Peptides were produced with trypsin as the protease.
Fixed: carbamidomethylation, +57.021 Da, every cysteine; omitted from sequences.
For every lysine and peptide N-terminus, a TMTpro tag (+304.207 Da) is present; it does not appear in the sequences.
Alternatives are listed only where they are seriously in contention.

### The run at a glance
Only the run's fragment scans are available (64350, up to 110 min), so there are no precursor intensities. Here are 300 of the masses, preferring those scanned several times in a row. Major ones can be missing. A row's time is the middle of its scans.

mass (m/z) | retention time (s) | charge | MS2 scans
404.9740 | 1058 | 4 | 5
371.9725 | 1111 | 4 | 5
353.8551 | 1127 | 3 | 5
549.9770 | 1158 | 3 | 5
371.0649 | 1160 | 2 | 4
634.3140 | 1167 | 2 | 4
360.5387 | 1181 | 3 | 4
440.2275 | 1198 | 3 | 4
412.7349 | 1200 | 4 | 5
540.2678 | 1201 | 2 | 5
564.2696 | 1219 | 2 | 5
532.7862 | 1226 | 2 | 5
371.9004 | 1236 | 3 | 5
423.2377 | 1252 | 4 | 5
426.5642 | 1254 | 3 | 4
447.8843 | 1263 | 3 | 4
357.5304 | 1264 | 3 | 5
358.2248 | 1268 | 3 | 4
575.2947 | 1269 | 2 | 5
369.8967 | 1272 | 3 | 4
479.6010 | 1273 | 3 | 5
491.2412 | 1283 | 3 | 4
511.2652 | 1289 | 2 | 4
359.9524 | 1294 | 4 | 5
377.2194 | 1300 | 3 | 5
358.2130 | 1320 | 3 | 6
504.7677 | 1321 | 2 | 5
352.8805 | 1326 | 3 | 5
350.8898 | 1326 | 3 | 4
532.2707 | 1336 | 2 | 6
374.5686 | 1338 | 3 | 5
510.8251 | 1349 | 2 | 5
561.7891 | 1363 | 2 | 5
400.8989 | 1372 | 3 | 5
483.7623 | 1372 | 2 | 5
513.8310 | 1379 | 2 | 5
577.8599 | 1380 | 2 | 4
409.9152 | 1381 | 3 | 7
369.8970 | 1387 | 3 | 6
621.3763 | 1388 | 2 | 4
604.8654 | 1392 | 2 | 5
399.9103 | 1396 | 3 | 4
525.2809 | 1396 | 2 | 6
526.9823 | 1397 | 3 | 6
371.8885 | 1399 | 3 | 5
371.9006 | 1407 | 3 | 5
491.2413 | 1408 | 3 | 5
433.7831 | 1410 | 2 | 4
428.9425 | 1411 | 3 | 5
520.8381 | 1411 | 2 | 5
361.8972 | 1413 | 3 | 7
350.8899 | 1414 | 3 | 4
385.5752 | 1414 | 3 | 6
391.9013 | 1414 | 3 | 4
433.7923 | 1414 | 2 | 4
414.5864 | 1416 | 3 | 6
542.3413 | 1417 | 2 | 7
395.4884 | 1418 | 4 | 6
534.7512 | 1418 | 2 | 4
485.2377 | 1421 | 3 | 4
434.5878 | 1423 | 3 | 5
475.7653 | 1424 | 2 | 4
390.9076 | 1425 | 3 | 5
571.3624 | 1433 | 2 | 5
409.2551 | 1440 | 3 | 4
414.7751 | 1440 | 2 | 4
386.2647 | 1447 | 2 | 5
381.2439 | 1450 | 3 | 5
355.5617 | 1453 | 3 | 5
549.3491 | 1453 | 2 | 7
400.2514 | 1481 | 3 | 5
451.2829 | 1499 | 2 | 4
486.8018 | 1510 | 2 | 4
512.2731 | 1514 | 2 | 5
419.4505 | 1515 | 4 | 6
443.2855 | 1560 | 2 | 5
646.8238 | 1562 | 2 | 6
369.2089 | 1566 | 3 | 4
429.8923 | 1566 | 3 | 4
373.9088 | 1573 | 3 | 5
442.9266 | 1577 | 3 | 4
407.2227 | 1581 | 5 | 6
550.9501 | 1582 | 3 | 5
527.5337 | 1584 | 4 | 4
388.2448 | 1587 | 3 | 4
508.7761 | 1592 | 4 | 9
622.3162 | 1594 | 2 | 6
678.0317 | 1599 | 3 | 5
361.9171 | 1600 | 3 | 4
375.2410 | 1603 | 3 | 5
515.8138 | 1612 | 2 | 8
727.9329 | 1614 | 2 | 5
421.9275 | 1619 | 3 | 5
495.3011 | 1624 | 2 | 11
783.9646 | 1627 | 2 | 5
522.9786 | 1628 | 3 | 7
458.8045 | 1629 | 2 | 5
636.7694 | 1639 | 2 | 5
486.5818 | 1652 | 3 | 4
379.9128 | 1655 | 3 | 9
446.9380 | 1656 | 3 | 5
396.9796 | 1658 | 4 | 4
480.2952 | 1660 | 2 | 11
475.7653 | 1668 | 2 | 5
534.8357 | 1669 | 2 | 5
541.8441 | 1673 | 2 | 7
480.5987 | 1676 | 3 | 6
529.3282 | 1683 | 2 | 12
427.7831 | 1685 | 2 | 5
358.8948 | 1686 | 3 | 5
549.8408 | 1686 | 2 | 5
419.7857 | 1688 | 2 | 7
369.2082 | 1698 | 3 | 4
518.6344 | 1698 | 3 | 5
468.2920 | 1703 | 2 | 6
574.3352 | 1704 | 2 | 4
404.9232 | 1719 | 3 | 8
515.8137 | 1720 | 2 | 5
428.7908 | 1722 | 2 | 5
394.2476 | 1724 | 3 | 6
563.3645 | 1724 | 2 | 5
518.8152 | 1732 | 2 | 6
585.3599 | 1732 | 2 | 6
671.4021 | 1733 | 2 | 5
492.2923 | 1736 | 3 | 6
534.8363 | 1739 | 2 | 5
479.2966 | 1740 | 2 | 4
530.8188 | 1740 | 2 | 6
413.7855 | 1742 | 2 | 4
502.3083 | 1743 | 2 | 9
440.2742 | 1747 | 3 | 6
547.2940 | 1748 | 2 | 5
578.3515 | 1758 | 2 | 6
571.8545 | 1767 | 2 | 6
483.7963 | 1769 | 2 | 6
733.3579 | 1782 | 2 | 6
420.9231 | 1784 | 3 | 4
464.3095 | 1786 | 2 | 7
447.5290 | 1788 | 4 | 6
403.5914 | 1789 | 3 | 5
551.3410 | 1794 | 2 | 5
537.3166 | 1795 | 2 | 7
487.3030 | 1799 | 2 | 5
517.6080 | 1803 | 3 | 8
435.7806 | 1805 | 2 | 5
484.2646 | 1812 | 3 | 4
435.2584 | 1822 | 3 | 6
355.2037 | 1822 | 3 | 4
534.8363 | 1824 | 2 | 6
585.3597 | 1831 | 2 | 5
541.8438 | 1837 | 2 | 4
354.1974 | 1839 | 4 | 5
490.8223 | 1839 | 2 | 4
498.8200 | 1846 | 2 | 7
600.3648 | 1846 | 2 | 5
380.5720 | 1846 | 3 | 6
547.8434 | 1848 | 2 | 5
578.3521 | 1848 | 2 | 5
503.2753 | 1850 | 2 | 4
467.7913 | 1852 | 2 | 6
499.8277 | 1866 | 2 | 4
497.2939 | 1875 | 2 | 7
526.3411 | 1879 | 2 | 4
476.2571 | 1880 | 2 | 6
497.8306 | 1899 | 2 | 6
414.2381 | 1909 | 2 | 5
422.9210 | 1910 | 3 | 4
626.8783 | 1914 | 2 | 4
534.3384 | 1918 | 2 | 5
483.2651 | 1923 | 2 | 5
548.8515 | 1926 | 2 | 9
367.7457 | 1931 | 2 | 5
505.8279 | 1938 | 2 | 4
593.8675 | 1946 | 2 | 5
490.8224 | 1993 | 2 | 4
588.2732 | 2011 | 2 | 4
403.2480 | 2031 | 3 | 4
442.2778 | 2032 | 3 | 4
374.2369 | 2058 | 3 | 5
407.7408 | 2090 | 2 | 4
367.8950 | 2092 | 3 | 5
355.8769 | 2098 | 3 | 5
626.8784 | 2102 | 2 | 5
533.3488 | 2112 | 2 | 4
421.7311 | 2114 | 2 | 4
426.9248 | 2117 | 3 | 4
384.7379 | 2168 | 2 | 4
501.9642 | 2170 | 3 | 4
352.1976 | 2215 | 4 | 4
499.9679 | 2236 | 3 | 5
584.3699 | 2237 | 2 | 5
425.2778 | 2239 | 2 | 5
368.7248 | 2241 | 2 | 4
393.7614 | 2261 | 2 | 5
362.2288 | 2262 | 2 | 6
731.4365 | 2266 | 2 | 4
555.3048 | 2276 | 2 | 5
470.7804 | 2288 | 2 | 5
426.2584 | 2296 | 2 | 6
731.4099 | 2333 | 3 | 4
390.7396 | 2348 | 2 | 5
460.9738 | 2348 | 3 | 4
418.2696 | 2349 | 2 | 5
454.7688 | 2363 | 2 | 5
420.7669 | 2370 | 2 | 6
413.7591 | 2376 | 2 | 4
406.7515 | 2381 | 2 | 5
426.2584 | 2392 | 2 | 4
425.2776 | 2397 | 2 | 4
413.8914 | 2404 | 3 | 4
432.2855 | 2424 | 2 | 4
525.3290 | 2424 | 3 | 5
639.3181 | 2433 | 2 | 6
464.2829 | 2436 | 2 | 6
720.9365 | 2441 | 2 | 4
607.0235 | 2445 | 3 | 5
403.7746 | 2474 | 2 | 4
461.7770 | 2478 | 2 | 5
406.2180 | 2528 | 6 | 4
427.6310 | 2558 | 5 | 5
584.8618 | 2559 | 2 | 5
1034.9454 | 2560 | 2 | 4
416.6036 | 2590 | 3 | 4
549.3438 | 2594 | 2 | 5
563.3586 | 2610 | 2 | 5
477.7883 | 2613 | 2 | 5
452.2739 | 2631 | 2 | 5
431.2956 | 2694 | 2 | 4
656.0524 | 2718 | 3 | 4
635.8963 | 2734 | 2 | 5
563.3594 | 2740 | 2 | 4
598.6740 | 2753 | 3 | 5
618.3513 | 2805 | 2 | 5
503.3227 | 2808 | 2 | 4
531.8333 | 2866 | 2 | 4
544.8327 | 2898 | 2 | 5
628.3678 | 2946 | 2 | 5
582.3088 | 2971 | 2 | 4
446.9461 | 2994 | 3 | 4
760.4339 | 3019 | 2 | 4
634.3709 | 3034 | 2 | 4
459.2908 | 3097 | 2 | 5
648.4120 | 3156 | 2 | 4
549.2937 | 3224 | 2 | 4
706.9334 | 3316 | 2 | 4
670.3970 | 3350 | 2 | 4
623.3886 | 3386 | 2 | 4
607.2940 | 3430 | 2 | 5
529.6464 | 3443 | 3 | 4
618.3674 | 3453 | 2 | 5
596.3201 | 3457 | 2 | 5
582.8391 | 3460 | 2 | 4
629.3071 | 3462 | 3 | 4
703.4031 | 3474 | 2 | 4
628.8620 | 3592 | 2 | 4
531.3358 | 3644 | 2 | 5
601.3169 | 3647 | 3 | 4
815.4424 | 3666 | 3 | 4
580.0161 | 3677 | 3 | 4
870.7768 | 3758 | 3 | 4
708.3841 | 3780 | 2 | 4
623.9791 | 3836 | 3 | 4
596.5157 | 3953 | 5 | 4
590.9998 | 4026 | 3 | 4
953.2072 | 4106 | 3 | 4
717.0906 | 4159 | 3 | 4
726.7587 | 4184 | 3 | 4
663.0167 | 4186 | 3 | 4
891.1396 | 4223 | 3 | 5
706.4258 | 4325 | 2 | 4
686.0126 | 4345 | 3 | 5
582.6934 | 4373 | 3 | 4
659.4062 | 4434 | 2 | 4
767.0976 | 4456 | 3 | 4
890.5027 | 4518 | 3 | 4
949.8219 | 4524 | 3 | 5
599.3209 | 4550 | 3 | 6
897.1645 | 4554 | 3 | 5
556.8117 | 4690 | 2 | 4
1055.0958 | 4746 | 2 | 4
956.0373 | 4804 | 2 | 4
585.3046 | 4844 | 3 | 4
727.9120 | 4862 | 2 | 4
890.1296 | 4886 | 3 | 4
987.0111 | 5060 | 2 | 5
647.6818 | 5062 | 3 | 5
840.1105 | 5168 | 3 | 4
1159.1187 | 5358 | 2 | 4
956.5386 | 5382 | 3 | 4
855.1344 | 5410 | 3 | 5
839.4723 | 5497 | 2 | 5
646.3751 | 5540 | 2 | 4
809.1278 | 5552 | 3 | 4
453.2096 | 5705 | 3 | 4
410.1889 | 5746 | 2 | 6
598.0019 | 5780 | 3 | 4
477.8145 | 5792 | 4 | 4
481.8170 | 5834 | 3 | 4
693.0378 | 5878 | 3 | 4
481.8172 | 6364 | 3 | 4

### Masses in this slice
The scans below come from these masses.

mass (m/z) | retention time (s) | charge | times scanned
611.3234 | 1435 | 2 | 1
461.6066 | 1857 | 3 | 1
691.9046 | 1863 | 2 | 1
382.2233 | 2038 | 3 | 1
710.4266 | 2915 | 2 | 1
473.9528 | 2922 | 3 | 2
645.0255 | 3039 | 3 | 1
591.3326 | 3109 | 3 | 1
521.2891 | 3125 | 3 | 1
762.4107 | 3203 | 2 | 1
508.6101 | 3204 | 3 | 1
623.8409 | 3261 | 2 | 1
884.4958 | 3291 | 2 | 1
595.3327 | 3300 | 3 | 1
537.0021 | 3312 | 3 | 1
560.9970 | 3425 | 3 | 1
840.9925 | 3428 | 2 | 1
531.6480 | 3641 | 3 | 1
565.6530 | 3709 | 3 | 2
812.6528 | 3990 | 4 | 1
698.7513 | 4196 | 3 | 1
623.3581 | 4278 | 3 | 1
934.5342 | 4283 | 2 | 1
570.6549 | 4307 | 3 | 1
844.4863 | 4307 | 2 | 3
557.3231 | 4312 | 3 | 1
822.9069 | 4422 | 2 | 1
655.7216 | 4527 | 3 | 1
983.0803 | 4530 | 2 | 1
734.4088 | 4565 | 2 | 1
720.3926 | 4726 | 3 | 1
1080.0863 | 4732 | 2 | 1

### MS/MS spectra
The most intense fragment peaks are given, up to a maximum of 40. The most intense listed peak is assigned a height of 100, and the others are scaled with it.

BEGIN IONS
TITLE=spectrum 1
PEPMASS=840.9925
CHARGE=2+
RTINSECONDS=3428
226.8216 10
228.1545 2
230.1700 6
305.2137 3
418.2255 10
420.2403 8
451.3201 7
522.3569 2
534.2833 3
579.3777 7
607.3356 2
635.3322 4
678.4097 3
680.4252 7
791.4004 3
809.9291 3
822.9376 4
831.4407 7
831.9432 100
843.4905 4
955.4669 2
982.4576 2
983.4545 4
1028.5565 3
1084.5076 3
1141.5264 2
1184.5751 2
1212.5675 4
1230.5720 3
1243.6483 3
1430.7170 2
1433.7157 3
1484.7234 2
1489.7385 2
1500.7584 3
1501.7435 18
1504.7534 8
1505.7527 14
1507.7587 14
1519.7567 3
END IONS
Leading candidate: NLALGAGAEEK
ID confidence: weak
Ions assigned:
305.2137,tag ion
451.3201,y1

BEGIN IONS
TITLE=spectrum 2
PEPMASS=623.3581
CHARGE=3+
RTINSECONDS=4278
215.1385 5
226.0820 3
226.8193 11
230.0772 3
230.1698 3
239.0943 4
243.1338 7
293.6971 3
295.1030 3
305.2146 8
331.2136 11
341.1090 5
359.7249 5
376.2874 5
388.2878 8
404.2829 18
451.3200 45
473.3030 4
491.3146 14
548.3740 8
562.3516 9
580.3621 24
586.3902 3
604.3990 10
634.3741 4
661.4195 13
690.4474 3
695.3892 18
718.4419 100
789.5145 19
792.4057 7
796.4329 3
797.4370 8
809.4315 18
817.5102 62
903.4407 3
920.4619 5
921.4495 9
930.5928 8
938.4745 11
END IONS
Leading candidate: VSLGGVLENDEK
ID confidence: very strong
Ions assigned:
215.1385,int LE-CO
230.0772,int ND
243.1338,int LE
305.2146,tag ion
376.2874,a1
404.2829,b1
451.3200,y1
473.3030,b2-H2O
491.3146,b2
562.3516,y2-H2O
580.3621,y2
586.3902,b3-H2O
604.3990,b3
661.4195,b4
690.4474,a5
695.3892,y3
718.4419,b5
789.5145,a6
792.4057,y4-NH3
809.4315,y4
817.5102,b6
920.4619,y5-H2O
921.4495,y5-NH3
930.5928,b7
938.4745,y5

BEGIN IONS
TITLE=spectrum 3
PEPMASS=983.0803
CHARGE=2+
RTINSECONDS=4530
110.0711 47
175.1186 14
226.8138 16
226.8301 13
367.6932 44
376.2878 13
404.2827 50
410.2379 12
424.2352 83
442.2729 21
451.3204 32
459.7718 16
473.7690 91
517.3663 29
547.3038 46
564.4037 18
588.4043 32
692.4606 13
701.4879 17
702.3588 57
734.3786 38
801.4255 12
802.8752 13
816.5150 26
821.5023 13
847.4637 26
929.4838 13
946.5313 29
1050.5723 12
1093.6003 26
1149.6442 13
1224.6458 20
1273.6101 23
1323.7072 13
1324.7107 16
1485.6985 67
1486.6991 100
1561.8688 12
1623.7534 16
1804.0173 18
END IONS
Leading candidate: VIAIDVNDEQLK
ID confidence: very strong
Ions assigned:
376.2878,a1
404.2827,b1
451.3204,y1
517.3663,b2
564.4037,y2
588.4043,b3
692.4606,y3
701.4879,b4
816.5150,b5
821.5023,y4
1050.5723,y6
1149.6442,y7
1561.8688,y11
Probable second peptide in the scan: HYEIVFMVHPDQSEQVPGMIER (3+, m/z 982.49): y1 175.1186, y6 702.3588, b3 734.3786, y7 801.4255, b4 847.4637, y8 929.4838, b5 946.5313, b6 1093.6003, b7 1224.6458, b8 1323.7072, y13 1485.6985

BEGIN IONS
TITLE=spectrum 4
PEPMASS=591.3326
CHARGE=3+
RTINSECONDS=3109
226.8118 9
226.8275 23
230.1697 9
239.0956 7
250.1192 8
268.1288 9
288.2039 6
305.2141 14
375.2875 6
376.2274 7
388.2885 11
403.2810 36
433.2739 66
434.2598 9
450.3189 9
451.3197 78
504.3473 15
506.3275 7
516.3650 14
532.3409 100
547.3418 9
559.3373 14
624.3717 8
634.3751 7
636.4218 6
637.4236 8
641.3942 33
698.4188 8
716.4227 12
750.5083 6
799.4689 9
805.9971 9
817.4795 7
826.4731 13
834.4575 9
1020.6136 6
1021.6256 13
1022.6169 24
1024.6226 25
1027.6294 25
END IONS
Leading candidate: QVPSTEGQW[Trp->Kynurenin]K
ID confidence: strong
Ions assigned:
305.2141,tag ion
433.2739,b1
451.3197,y1
504.3473,a2
532.3409,b2
624.3717,y2-NH3
641.3942,y2
698.4188,b4-H2O
716.4227,b4
799.4689,b5-H2O
817.4795,b5
826.4731,y4

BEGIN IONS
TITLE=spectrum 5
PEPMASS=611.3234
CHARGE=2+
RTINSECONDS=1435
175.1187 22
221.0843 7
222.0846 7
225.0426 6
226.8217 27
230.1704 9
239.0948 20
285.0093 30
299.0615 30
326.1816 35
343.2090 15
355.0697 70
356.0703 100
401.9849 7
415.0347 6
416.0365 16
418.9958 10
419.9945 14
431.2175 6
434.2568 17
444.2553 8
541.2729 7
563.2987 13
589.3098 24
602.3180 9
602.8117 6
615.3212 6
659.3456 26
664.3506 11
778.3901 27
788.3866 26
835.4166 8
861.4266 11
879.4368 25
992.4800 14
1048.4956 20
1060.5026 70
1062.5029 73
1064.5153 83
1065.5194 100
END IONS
Leading candidate: EETNTPAR
ID confidence: very strong
Ions assigned:
175.1187,y1
326.1816,y3-NH3
343.2090,y3
434.2568,b1
444.2553,y4
541.2729,y5-NH3
563.2987,b2
602.3180,p-H2O++
602.8117,p-NH3++
659.3456,y6
664.3506,b3
778.3901,b4
788.3866,y7
861.4266,b5-H2O
879.4368,b5

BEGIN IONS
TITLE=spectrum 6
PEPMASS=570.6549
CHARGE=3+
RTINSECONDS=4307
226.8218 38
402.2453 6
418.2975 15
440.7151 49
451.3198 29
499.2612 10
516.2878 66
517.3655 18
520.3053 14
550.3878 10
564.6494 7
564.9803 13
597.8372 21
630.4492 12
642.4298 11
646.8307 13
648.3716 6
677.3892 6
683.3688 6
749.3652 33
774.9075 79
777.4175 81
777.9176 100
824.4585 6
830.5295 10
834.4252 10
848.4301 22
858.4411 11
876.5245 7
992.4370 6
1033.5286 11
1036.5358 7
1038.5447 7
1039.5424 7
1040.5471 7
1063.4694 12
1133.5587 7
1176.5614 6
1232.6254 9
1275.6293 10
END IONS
Leading candidate: IVLAEVQDNGIGR with a sodium ion in place of a proton (+21.982 Da); the site is not settled
ID confidence: strong
Ions assigned:
402.2453,y4
418.2975,b1
440.7151,y8++
499.2612,y5-NH3
516.2878,y5
517.3655,b2
564.6494,p-H2O+++
564.9803,p-NH3+++
630.4492,b3
646.8307,y12++
830.5295,b5
992.4370,y9-NH3
1063.4694,y10-NH3
1176.5614,y11-NH3
1275.6293,y12-NH3

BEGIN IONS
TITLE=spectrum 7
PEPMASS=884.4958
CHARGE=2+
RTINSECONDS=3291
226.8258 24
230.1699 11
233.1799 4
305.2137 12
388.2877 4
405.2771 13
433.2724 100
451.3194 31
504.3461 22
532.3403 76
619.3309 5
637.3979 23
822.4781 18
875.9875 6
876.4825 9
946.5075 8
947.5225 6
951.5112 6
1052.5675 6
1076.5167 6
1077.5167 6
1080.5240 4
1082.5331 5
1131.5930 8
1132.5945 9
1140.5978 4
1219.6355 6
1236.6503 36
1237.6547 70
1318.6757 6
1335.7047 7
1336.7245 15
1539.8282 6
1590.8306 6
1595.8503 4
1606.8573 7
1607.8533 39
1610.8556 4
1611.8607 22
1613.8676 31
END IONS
Against scan 4, this peptide measures about 4.00 Da lighter. The peaks in common include scan 4's b1, b2 and y1. Shifted by that mass: scan 4's y2 to 637.3979, y4 to 822.4781.
Leading candidate: QVPSTEGQWK
ID confidence: very strong
Ions assigned:
305.2137,tag ion
405.2771,a1
433.2724,b1
451.3194,y1
504.3461,a2
532.3403,b2
637.3979,y2
822.4781,y4
875.9875,p-NH3++
876.4825,p-NH3++ isotope
946.5075,b6
951.5112,y5
1052.5675,y6
1131.5930,b8
1132.5945,b8 isotope
1219.6355,y8-NH3
1236.6503,y8

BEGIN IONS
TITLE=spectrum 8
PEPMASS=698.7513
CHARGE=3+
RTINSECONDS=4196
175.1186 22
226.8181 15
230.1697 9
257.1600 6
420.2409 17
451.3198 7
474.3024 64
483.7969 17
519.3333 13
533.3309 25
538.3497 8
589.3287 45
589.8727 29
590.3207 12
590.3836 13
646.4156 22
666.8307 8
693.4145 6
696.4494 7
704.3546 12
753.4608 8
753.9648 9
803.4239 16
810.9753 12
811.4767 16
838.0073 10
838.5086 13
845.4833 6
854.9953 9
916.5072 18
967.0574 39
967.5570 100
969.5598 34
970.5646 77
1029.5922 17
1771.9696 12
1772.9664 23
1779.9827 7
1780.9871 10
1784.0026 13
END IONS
Leading candidate: DKNVLLVDDSIVR
ID confidence: very strong
Ions assigned:
175.1186,y1
257.1600,y2-NH3
420.2409,b1
474.3024,y4
483.7969,b3++
533.3309,b4++
589.3287,y5
589.8727,b5++
646.4156,b6++
704.3546,y6
753.4608,b8++
753.9648,b8++ isotope
803.4239,y7
810.9753,b9++
811.4767,b9++ isotope
838.0073,y12++
838.5086,y12++ isotope
845.4833,b10-H2O++
916.5072,y8
1029.5922,y9

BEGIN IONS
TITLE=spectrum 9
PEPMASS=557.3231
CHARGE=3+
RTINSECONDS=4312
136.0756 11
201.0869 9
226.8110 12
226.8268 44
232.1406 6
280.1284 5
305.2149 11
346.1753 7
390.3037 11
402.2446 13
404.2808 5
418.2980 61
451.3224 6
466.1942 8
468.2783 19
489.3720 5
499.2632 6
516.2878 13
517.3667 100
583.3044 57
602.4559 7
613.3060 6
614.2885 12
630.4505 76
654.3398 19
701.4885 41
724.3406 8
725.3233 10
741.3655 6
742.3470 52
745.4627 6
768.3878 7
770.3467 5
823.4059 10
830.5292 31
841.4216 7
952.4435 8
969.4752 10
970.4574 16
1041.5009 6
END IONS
Against scan 6, this peptide measures about 40.00 Da lighter. Shared peaks include scan 6's b1, b2, b3, b5, y4 and y5.
Leading candidate: IVLAEVQD[Dehydrated]NGIGR
ID confidence: strong
Ions assigned:
201.0869,int AE
232.1406,y2
305.2149,tag ion
390.3037,a1
402.2446,y4
418.2980,b1
489.3720,a2
499.2632,y5-NH3
516.2878,y5
517.3667,b2
602.4559,a3
613.3060,y6
630.4505,b3
701.4885,b4
724.3406,y7-NH3
741.3655,y7
823.4059,y8-NH3
830.5292,b5
952.4435,y9-NH3
969.4752,y9

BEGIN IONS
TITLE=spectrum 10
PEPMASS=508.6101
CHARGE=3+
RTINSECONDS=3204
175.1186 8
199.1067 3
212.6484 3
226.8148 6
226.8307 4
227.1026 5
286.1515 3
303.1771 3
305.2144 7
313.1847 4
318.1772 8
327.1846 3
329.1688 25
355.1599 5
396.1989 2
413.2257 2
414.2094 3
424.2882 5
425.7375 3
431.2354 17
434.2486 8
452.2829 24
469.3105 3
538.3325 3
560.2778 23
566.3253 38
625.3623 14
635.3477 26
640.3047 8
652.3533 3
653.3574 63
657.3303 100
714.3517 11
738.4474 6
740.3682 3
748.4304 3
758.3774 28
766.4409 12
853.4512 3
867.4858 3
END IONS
Leading candidate: FNSLTPEQQR
ID confidence: very strong
Ions assigned:
175.1186,y1
199.1067,int TP
227.1026,int PE
286.1515,y2-NH3
303.1771,y2
305.2144,tag ion
329.1688,y5++
355.1599,int PEQ
413.2257,y3-H2O
414.2094,y3-NH3
424.2882,a1
431.2354,y3
452.2829,b1
538.3325,a2
560.2778,y4
566.3253,b2
625.3623,a3
635.3477,b3-H2O
640.3047,y5-NH3
653.3574,b3
657.3303,y5
738.4474,a4
740.3682,y6-H2O
748.4304,b4-H2O
758.3774,y6
766.4409,b4
853.4512,y7-H2O
867.4858,b5

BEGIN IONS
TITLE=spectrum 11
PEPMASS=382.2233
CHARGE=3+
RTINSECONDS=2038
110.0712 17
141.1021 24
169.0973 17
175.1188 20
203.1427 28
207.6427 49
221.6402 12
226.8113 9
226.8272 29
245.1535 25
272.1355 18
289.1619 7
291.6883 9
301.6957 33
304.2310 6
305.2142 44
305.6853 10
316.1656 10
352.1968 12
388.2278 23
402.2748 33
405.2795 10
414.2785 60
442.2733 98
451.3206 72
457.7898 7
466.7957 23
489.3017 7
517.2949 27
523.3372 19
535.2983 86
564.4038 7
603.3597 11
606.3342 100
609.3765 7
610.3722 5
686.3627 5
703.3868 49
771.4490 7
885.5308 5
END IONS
Leading candidate: HPAFVNR
ID confidence: very strong
Ions assigned:
110.0712,Imm-H
141.1021,int PA-CO
169.0973,int PA
175.1188,y1
221.6402,b1++
272.1355,y2-NH3
289.1619,y2
305.2142,tag ion
305.6853,b3++
316.1656,int PAF
352.1968,y6++
388.2278,y3
414.2785,a1
442.2733,b1
535.2983,y4
606.3342,y5
686.3627,y6-NH3
703.3868,y6

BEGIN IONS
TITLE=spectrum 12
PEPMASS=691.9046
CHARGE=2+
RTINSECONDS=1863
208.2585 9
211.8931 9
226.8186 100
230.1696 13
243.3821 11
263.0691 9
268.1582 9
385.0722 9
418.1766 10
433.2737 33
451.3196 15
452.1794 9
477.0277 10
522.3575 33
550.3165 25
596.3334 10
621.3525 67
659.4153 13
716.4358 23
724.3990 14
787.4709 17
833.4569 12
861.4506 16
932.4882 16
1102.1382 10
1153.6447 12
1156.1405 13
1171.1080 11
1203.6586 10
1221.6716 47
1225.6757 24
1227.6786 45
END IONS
Leading candidate: QYAGHAK
ID confidence: very strong
Ions assigned:
433.2737,b1
451.3196,y1
522.3575,y2
596.3334,b2
659.4153,y3
716.4358,y4
724.3990,b4
787.4709,y5
833.4569,a5
861.4506,b5
932.4882,b6

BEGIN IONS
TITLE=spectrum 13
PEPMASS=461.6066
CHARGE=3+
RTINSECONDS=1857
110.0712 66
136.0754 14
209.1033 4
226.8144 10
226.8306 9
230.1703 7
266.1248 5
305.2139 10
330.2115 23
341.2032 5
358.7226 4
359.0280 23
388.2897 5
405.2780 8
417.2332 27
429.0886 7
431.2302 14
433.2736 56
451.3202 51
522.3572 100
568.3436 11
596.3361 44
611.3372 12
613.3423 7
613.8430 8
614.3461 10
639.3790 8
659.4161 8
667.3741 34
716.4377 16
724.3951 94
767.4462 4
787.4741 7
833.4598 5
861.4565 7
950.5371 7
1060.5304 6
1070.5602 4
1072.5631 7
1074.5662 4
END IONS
The same neutral mass as scan 12, in a different charge state and at about the same time. Recurring here: that scan's b2, b4, b5, y1, y2, y3, y4 and y5.
Leading candidate: QYAGHAK
ID confidence: very strong
Ions assigned:
110.0712,Imm-H
136.0754,Imm-Y
209.1033,int HA
266.1248,int AGH
305.2139,tag ion
330.2115,y3++
358.7226,y4++
405.2780,a1
431.2302,b5++
433.2736,b1
451.3202,y1
522.3572,y2
568.3436,a2
596.3361,b2
639.3790,a3
659.4161,y3
667.3741,b3
716.4377,y4
724.3951,b4
787.4741,y5
833.4598,a5
861.4565,b5
950.5371,y6

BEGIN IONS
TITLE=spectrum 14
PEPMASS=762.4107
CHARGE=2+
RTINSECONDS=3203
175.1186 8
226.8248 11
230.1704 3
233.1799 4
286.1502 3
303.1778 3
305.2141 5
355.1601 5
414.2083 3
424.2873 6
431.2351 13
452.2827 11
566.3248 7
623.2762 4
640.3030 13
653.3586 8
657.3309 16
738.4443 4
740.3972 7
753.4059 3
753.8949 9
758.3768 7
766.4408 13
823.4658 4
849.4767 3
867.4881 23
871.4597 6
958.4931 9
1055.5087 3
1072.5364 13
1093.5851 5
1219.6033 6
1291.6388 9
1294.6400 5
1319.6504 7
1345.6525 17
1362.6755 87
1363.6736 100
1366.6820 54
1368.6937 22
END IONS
The same neutral mass as scan 10, in a different charge state and at about the same time. Recurring here: scan 10's b3, b4, b5, y1, y2, y3, y5 and y6.
Leading candidate: FNSLTPEQQR
ID confidence: very strong
Ions assigned:
175.1186,y1
286.1502,y2-NH3
303.1778,y2
305.2141,tag ion
355.1601,int PEQ
414.2083,y3-NH3
424.2873,a1
431.2351,y3
452.2827,b1
566.3248,b2
640.3030,y5-NH3
653.3586,b3
657.3309,y5
738.4443,a4
753.4059,p-H2O++
753.8949,p-NH3++
758.3768,y6
766.4408,b4
849.4767,b5-H2O
867.4881,b5
871.4597,y7
958.4931,y8
1055.5087,y9-NH3
1072.5364,y9
1093.5851,b7

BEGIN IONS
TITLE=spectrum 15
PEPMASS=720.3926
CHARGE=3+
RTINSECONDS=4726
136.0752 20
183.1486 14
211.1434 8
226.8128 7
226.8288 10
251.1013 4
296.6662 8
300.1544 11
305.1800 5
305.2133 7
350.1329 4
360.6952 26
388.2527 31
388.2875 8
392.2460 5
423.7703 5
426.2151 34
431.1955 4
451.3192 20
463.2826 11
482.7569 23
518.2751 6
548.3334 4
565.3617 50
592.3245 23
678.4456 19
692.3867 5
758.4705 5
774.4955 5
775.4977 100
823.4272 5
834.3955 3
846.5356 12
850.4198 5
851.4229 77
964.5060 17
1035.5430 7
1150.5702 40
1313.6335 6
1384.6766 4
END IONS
Leading candidate: SAEQMLADYAPLNK
ID confidence: very strong
Ions assigned:
136.0752,Imm-Y
183.1486,int PL-CO
211.1434,int PL
300.1544,int LAD
305.2133,tag ion
350.1329,int ADY
388.2527,y4++
392.2460,b1
423.7703,y5++
431.1955,int MLAD
451.3192,y1
463.2826,b2
548.3334,y2-NH3
565.3617,y2
592.3245,b3
678.4456,y3
758.4705,y4-NH3
775.4977,y4
823.4272,a5
834.3955,b5-NH3
846.5356,y5
851.4229,b5
964.5060,b6
1035.5430,b7
1150.5702,b8
1313.6335,b9
1384.6766,b10

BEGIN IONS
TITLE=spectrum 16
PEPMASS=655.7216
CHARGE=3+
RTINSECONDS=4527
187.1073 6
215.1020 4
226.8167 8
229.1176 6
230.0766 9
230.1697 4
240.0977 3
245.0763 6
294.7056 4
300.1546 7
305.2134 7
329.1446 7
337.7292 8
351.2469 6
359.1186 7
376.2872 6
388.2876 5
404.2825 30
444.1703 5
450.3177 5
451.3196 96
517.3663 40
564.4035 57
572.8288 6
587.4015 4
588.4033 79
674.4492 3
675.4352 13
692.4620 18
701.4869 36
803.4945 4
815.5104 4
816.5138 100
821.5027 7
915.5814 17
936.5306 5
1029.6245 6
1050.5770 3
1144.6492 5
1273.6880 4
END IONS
Same neutral mass as scan 3, in a different charge state and at about the same time. Shared peaks include that scan's b3, b4, b5, y1, y2, y3, y4 and y6.
Leading candidate: VIAIDVNDEQLK
ID confidence: very strong
Ions assigned:
187.1073,int DV-CO
215.1020,int DV
229.1176,int ID
230.0766,int ND
245.0763,int DE
300.1546,int AID
305.2134,tag ion
329.1446,int DVN
359.1186,int NDE
376.2872,a1
404.2825,b1
444.1703,int DVND
451.3196,y1
517.3663,b2
564.4035,y2
588.4033,b3
674.4492,y3-H2O
675.4352,y3-NH3
692.4620,y3
701.4869,b4
803.4945,y4-H2O
816.5138,b5
821.5027,y4
915.5814,b6
936.5306,y5
1029.6245,b7
1050.5770,y6
1144.6492,b8
1273.6880,b9

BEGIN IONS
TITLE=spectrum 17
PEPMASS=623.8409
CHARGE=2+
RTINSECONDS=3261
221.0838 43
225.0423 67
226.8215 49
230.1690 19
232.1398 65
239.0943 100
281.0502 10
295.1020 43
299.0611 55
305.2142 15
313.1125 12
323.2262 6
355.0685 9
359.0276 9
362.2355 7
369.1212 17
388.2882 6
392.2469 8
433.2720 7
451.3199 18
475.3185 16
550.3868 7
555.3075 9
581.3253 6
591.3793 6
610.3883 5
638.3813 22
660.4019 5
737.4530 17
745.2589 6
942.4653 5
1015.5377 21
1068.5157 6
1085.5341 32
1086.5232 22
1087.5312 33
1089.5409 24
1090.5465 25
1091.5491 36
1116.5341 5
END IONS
Leading candidate: GIYVYDGR
ID confidence: very strong
Ions assigned:
232.1398,y2
305.2142,tag ion
362.2355,b1
475.3185,b2
610.3883,a3
638.3813,b3
737.4530,b4
1015.5377,b6

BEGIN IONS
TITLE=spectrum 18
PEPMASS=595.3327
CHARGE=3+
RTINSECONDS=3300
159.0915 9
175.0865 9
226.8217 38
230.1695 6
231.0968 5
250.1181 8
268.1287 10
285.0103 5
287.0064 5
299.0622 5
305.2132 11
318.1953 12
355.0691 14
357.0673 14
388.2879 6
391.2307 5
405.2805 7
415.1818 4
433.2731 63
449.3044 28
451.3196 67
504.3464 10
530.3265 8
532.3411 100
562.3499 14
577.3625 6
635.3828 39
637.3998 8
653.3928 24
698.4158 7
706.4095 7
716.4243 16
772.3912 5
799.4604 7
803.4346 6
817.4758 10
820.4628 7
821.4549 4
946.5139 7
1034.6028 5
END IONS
Compared with scan 7, this peptide measures about 16.00 Da heavier. Shared peaks include scan 7's b1, b2, b6 and y1. Shifted by that mass: scan 7's y2 to 653.3928.
Leading candidate: QVPSTEGQW[Oxidation]K
ID confidence: moderate
Ions assigned:
159.0915,Imm-W
231.0968,int TE
305.2132,tag ion
391.2307,y3++
405.2805,a1
415.1818,int PSTE
433.2731,b1
451.3196,y1
504.3464,a2
532.3411,b2
635.3828,y2-H2O
653.3928,y2
698.4158,b4-H2O
716.4243,b4
799.4604,b5-H2O
817.4758,b5
820.4628,y4-H2O
821.4549,y4-NH3
946.5139,b6

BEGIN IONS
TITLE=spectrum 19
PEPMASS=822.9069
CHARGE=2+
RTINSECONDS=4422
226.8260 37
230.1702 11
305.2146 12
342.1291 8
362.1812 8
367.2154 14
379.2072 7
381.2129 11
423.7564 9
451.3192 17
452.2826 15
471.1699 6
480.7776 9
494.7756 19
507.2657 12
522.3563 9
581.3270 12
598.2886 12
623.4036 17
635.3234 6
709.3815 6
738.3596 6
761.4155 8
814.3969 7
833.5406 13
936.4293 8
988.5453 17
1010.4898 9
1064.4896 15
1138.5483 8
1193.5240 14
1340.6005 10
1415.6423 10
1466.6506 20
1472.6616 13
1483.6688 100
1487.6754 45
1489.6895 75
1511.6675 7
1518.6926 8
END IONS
Leading candidate: FEQDWQGAFGR
ID confidence: very strong
Ions assigned:
305.2146,tag ion
362.1812,y3-NH3
379.2072,y3
452.2826,b1
507.2657,y5
581.3270,b2
635.3234,y6
709.3815,b3
814.3969,p-NH3++
936.4293,y8
1010.4898,b5
1064.4896,y9
1138.5483,b6
1193.5240,y10

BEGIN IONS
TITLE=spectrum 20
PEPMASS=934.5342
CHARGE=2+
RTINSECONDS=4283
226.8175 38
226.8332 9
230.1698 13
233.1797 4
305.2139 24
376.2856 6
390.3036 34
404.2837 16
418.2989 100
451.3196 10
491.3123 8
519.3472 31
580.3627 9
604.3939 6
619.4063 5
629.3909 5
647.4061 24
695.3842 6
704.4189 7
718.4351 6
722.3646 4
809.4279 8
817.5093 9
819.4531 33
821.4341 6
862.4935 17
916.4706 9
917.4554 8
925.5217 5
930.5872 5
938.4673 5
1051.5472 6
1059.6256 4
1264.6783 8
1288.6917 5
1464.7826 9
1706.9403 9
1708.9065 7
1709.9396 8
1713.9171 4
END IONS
Same neutral mass as scan 2, in a different charge state and at about the same time. Shared peaks include scan 2's b5, b6, b7, y1, y2, y3, y4 and y5.
Leading candidate: VSLGGVLENDEK
ID confidence: very strong
Ions assigned:
305.2139,tag ion
376.2856,a1
404.2837,b1
451.3196,y1
491.3123,b2
580.3627,y2
604.3939,b3
695.3842,y3
718.4351,b5
809.4279,y4
817.5093,b6
925.5217,p-H2O++
930.5872,b7
938.4673,y5
1051.5472,y6
1059.6256,b8
1264.6783,y9
1288.6917,b10
1464.7826,y11

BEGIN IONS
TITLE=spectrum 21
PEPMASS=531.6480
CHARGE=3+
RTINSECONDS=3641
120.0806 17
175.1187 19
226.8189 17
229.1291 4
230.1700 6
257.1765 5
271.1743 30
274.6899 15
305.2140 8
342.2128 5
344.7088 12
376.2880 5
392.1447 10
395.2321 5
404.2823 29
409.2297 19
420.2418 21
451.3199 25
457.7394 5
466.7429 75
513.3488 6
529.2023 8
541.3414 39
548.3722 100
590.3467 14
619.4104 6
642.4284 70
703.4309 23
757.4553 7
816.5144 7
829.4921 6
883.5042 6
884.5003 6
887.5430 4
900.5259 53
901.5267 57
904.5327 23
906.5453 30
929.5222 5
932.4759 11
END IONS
Leading candidate: VHFEDIPK
ID confidence: very strong
Ions assigned:
120.0806,Imm-F
271.1743,b2++
274.6899,y2++
305.2140,tag ion
344.7088,b3++
376.2880,a1
392.1447,int FED
404.2823,b1
409.2297,b4++
451.3199,y1
457.7394,b5-H2O++
466.7429,b5++
513.3488,a2
529.2023,int HFED
541.3414,b2
548.3722,y2
932.4759,b5

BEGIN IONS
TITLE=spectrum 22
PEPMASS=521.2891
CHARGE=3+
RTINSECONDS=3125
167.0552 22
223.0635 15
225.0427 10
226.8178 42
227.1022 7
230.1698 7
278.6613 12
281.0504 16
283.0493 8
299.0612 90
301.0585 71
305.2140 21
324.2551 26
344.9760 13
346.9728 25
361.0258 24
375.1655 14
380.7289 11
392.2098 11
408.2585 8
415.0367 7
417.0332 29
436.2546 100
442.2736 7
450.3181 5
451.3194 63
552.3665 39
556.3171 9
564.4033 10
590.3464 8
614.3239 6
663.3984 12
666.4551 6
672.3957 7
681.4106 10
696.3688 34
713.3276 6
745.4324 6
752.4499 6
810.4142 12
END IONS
Leading candidate: MPYNAETK
ID confidence: very strong
Ions assigned:
305.2140,tag ion
375.1655,int PYN
408.2585,a1
436.2546,b1
451.3194,y1
552.3665,y2
663.3984,y3-H2O
681.4106,y3
696.3688,b3
752.4499,y4
810.4142,b4

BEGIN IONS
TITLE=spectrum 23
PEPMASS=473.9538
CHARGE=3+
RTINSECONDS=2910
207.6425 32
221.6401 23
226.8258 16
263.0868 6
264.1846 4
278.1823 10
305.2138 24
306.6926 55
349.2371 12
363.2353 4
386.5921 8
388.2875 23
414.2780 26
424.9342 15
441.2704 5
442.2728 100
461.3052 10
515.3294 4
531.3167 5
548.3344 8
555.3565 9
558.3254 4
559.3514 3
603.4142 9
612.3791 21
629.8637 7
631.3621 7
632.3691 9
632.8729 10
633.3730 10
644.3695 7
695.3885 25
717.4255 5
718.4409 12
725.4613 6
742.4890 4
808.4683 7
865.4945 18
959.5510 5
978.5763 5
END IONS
Leading candidate: HLGLKDE
ID confidence: very strong
Ions assigned:
221.6401,b1++
263.0868,y2
278.1823,b2++
305.2138,tag ion
306.6926,b3++
363.2353,b4++
414.2780,a1
442.2728,b1
548.3344,int KD
555.3565,b2
603.4142,int GLK
612.3791,b3
695.3885,y3
718.4409,int GLKD
725.4613,b4
808.4683,y4
865.4945,y5
978.5763,y6

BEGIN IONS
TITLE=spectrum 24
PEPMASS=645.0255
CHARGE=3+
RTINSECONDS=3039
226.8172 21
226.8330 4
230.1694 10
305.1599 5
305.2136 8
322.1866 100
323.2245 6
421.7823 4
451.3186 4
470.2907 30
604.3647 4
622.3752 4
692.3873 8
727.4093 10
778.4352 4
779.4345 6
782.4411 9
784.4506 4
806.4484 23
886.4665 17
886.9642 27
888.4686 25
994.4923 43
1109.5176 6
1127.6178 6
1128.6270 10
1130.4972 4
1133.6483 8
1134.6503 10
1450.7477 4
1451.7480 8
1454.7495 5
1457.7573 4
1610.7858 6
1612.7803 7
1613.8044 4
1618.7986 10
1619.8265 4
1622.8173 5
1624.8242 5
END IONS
Leading candidate: SKN[Deamidated]GNTTAIDFR
ID confidence: moderate
Ions assigned:
305.1599,y2-NH3
305.2136,tag ion
322.1866,y2
470.2907,b3++
692.3873,b8++
806.4484,b10++
994.4923,y9
1109.5176,y10

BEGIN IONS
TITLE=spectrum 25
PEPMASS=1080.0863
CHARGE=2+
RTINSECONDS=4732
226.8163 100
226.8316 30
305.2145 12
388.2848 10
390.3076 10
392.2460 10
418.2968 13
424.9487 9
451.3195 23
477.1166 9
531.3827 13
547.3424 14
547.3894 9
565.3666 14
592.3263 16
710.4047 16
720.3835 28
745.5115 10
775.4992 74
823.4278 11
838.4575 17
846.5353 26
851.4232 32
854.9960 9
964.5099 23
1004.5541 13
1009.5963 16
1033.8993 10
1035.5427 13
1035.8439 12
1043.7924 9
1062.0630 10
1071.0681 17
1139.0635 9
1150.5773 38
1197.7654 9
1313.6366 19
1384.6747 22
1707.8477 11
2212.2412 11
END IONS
Same neutral mass as scan 15, at another charge and at about the same time. The peaks in common include that scan's b7, b8, b9, b10, y1, y2, y4 and y5.
Leading candidate: SAEQMLADYAPLNK
ID confidence: very strong
Ions assigned:
305.2145,tag ion
392.2460,b1
451.3195,y1
565.3666,y2
592.3263,b3
720.3835,b4
775.4992,y4
823.4278,a5
846.5353,y5
851.4232,b5
964.5099,b6
1009.5963,y6
1035.5427,b7
1150.5773,b8
1313.6366,b9
1384.6747,b10

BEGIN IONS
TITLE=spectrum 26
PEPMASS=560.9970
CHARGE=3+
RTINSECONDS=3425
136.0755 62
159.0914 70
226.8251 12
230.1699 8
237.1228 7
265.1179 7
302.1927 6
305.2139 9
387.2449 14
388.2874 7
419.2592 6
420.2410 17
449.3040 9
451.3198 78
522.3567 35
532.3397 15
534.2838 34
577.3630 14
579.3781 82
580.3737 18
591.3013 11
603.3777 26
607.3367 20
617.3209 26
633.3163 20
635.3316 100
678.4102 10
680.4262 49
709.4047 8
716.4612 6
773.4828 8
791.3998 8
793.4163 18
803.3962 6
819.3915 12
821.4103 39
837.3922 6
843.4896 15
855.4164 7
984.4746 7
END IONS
Leading candidate: NLALGAGAEEK
ID confidence: very strong
Ions assigned:
305.2139,tag ion
419.2592,b1
451.3198,y1
532.3397,b2
603.3777,b3
709.4047,y3
716.4612,b4
773.4828,b5

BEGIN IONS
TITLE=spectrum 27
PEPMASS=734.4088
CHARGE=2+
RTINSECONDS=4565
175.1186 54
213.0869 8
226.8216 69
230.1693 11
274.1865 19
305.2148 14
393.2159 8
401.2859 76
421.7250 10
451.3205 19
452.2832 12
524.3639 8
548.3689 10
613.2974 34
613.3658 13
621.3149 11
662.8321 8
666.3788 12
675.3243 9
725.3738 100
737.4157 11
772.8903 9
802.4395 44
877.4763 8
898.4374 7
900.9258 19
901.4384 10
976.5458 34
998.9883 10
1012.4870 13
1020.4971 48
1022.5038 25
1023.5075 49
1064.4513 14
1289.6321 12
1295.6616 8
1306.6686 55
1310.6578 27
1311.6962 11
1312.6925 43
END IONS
Leading candidate: FVDALTNEVR
ID confidence: very strong
Ions assigned:
175.1186,y1
274.1865,y2
305.2148,tag ion
393.2159,y7-NH3++
452.2832,b1
666.3788,b3
737.4157,b4
802.4395,y7

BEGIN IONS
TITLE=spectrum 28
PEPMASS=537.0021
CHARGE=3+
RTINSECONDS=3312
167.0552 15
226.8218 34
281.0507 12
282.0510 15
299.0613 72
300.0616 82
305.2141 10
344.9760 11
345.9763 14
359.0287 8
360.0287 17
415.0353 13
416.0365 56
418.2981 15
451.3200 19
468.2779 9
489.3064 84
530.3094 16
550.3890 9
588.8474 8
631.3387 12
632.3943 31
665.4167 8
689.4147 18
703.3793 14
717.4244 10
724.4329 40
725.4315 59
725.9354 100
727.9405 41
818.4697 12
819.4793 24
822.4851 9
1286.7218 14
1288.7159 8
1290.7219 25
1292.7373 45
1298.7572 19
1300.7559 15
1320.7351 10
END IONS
Leading candidate: IVDGVRDVK
ID confidence: very strong
Ions assigned:
305.2141,tag ion
418.2981,b1
451.3200,y1
489.3064,y6++
530.3094,b7++
550.3890,y2
632.3943,b3
665.4167,y3
689.4147,b4

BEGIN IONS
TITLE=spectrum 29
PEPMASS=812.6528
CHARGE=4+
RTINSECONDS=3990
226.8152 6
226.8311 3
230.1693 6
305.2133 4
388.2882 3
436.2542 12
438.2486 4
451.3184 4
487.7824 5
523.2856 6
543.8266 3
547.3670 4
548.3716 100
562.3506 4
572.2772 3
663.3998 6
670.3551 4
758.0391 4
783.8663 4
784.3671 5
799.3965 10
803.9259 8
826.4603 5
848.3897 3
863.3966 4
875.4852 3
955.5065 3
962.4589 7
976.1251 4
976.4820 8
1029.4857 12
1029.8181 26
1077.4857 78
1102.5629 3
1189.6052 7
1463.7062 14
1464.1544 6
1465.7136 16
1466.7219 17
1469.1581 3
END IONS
Leading candidate: unidentified

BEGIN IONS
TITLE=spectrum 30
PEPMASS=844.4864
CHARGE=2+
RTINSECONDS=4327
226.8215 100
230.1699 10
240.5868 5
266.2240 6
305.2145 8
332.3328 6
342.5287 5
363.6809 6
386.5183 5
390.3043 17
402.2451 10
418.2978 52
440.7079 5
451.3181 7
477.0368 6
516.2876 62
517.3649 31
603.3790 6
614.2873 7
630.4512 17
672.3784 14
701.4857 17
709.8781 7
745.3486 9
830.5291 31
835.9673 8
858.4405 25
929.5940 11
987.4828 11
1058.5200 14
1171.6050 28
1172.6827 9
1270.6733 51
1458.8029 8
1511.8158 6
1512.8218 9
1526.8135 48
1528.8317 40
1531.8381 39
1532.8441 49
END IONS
Relative to scan 9, this peptide measures about 18.01 Da heavier. The peaks in common include scan 9's b1, b2, b3, b4, b5, y4 and y5. Moved by the same mass: that scan's y9 to 987.4828.
Leading candidate: IVLAEVQDNGIGR
ID confidence: very strong
Ions assigned:
305.2145,tag ion
390.3043,a1
402.2451,y4
418.2978,b1
516.2876,y5
517.3649,b2
614.2873,y6-NH3
630.4512,b3
701.4857,b4
830.5291,b5
835.9673,p-NH3++
858.4405,y8
929.5940,b6
987.4828,y9
1058.5200,y10
1171.6050,y11
1172.6827,b8
1270.6733,y12

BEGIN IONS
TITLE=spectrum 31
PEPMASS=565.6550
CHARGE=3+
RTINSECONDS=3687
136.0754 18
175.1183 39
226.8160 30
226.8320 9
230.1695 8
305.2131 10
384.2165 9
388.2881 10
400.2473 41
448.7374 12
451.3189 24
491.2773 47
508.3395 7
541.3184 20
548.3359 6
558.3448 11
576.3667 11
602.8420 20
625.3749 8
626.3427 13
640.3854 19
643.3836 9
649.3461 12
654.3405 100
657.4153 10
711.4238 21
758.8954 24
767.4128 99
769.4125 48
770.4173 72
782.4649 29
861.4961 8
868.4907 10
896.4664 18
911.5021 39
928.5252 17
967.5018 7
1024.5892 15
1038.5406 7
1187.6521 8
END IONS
Leading candidate: GEYIEAAVNLRR
ID confidence: very strong
Ions assigned:
136.0754,Imm-Y
175.1183,y1
305.2131,tag ion
400.2473,y7++
491.2773,b2
541.3184,y4-NH3
558.3448,y4
602.8420,y10++
626.3427,a3
640.3854,y5-NH3
654.3405,b3
657.4153,y5
711.4238,y6-NH3
782.4649,y7-NH3
896.4664,b5
911.5021,y8-NH3
928.5252,y8
967.5018,b6
1024.5892,y9-NH3
1038.5406,b7
1187.6521,y10-NH3

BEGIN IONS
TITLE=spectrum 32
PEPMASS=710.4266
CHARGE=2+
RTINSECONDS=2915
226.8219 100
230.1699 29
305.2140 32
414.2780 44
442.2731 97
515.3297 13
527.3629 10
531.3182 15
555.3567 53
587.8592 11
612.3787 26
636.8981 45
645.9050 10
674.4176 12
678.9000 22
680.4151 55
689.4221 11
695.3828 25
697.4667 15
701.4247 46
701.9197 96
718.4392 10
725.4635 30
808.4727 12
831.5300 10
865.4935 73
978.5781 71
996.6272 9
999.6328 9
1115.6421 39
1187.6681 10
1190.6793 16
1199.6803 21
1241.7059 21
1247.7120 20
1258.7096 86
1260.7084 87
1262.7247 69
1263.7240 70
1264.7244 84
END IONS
The same neutral mass as scan 23, at another charge and at about the same time. Shared peaks include that scan's b1, b2, b3, b4, y3, y4, y5 and y6.
Leading candidate: HLGLKDE
ID confidence: very strong
Ions assigned:
305.2140,tag ion
414.2780,a1
442.2731,b1
527.3629,a2
555.3567,b2
612.3787,b3
636.8981,b6++
695.3828,y3
697.4667,a4
701.4247,p-H2O++
718.4392,int GLKD
725.4635,b4
808.4727,y4
865.4935,y5
978.5781,y6

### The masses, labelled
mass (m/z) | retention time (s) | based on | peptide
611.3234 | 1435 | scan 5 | EETNTPAR
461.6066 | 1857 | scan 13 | QYAGHAK
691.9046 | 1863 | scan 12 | QYAGHAK
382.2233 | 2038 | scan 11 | HPAFVNR
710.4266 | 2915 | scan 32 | HLGLKDE
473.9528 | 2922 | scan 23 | HLGLKDE
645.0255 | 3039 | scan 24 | SKN[Deamidated]GNTTAIDFR (uncertain)
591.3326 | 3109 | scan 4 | QVPSTEGQW[Trp->Kynurenin]K
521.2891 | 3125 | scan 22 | MPYNAETK
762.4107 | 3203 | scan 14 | FNSLTPEQQR
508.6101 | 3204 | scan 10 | FNSLTPEQQR
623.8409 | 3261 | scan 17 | GIYVYDGR
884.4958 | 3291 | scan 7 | QVPSTEGQWK
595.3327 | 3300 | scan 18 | QVPSTEGQW[Oxidation]K (uncertain)
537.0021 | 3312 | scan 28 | IVDGVRDVK
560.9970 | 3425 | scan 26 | NLALGAGAEEK
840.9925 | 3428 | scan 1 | NLALGAGAEEK (uncertain)
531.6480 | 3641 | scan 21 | VHFEDIPK
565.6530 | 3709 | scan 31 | GEYIEAAVNLRR
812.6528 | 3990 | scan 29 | unlabelled
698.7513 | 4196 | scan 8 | DKNVLLVDDSIVR
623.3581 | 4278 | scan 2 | VSLGGVLENDEK
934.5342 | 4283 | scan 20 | VSLGGVLENDEK
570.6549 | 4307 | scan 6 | IVLAEVQDNGIGR, carrying a sodium ion in place of a proton (+21.982 Da) at an undetermined site
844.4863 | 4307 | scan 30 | IVLAEVQDNGIGR
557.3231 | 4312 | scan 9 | IVLAEVQD[Dehydrated]NGIGR
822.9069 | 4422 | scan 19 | FEQDWQGAFGR
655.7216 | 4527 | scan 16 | VIAIDVNDEQLK
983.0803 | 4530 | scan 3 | VIAIDVNDEQLK
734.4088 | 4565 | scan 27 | FVDALTNEVR
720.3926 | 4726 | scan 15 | SAEQMLADYAPLNK
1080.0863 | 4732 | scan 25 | SAEQMLADYAPLNK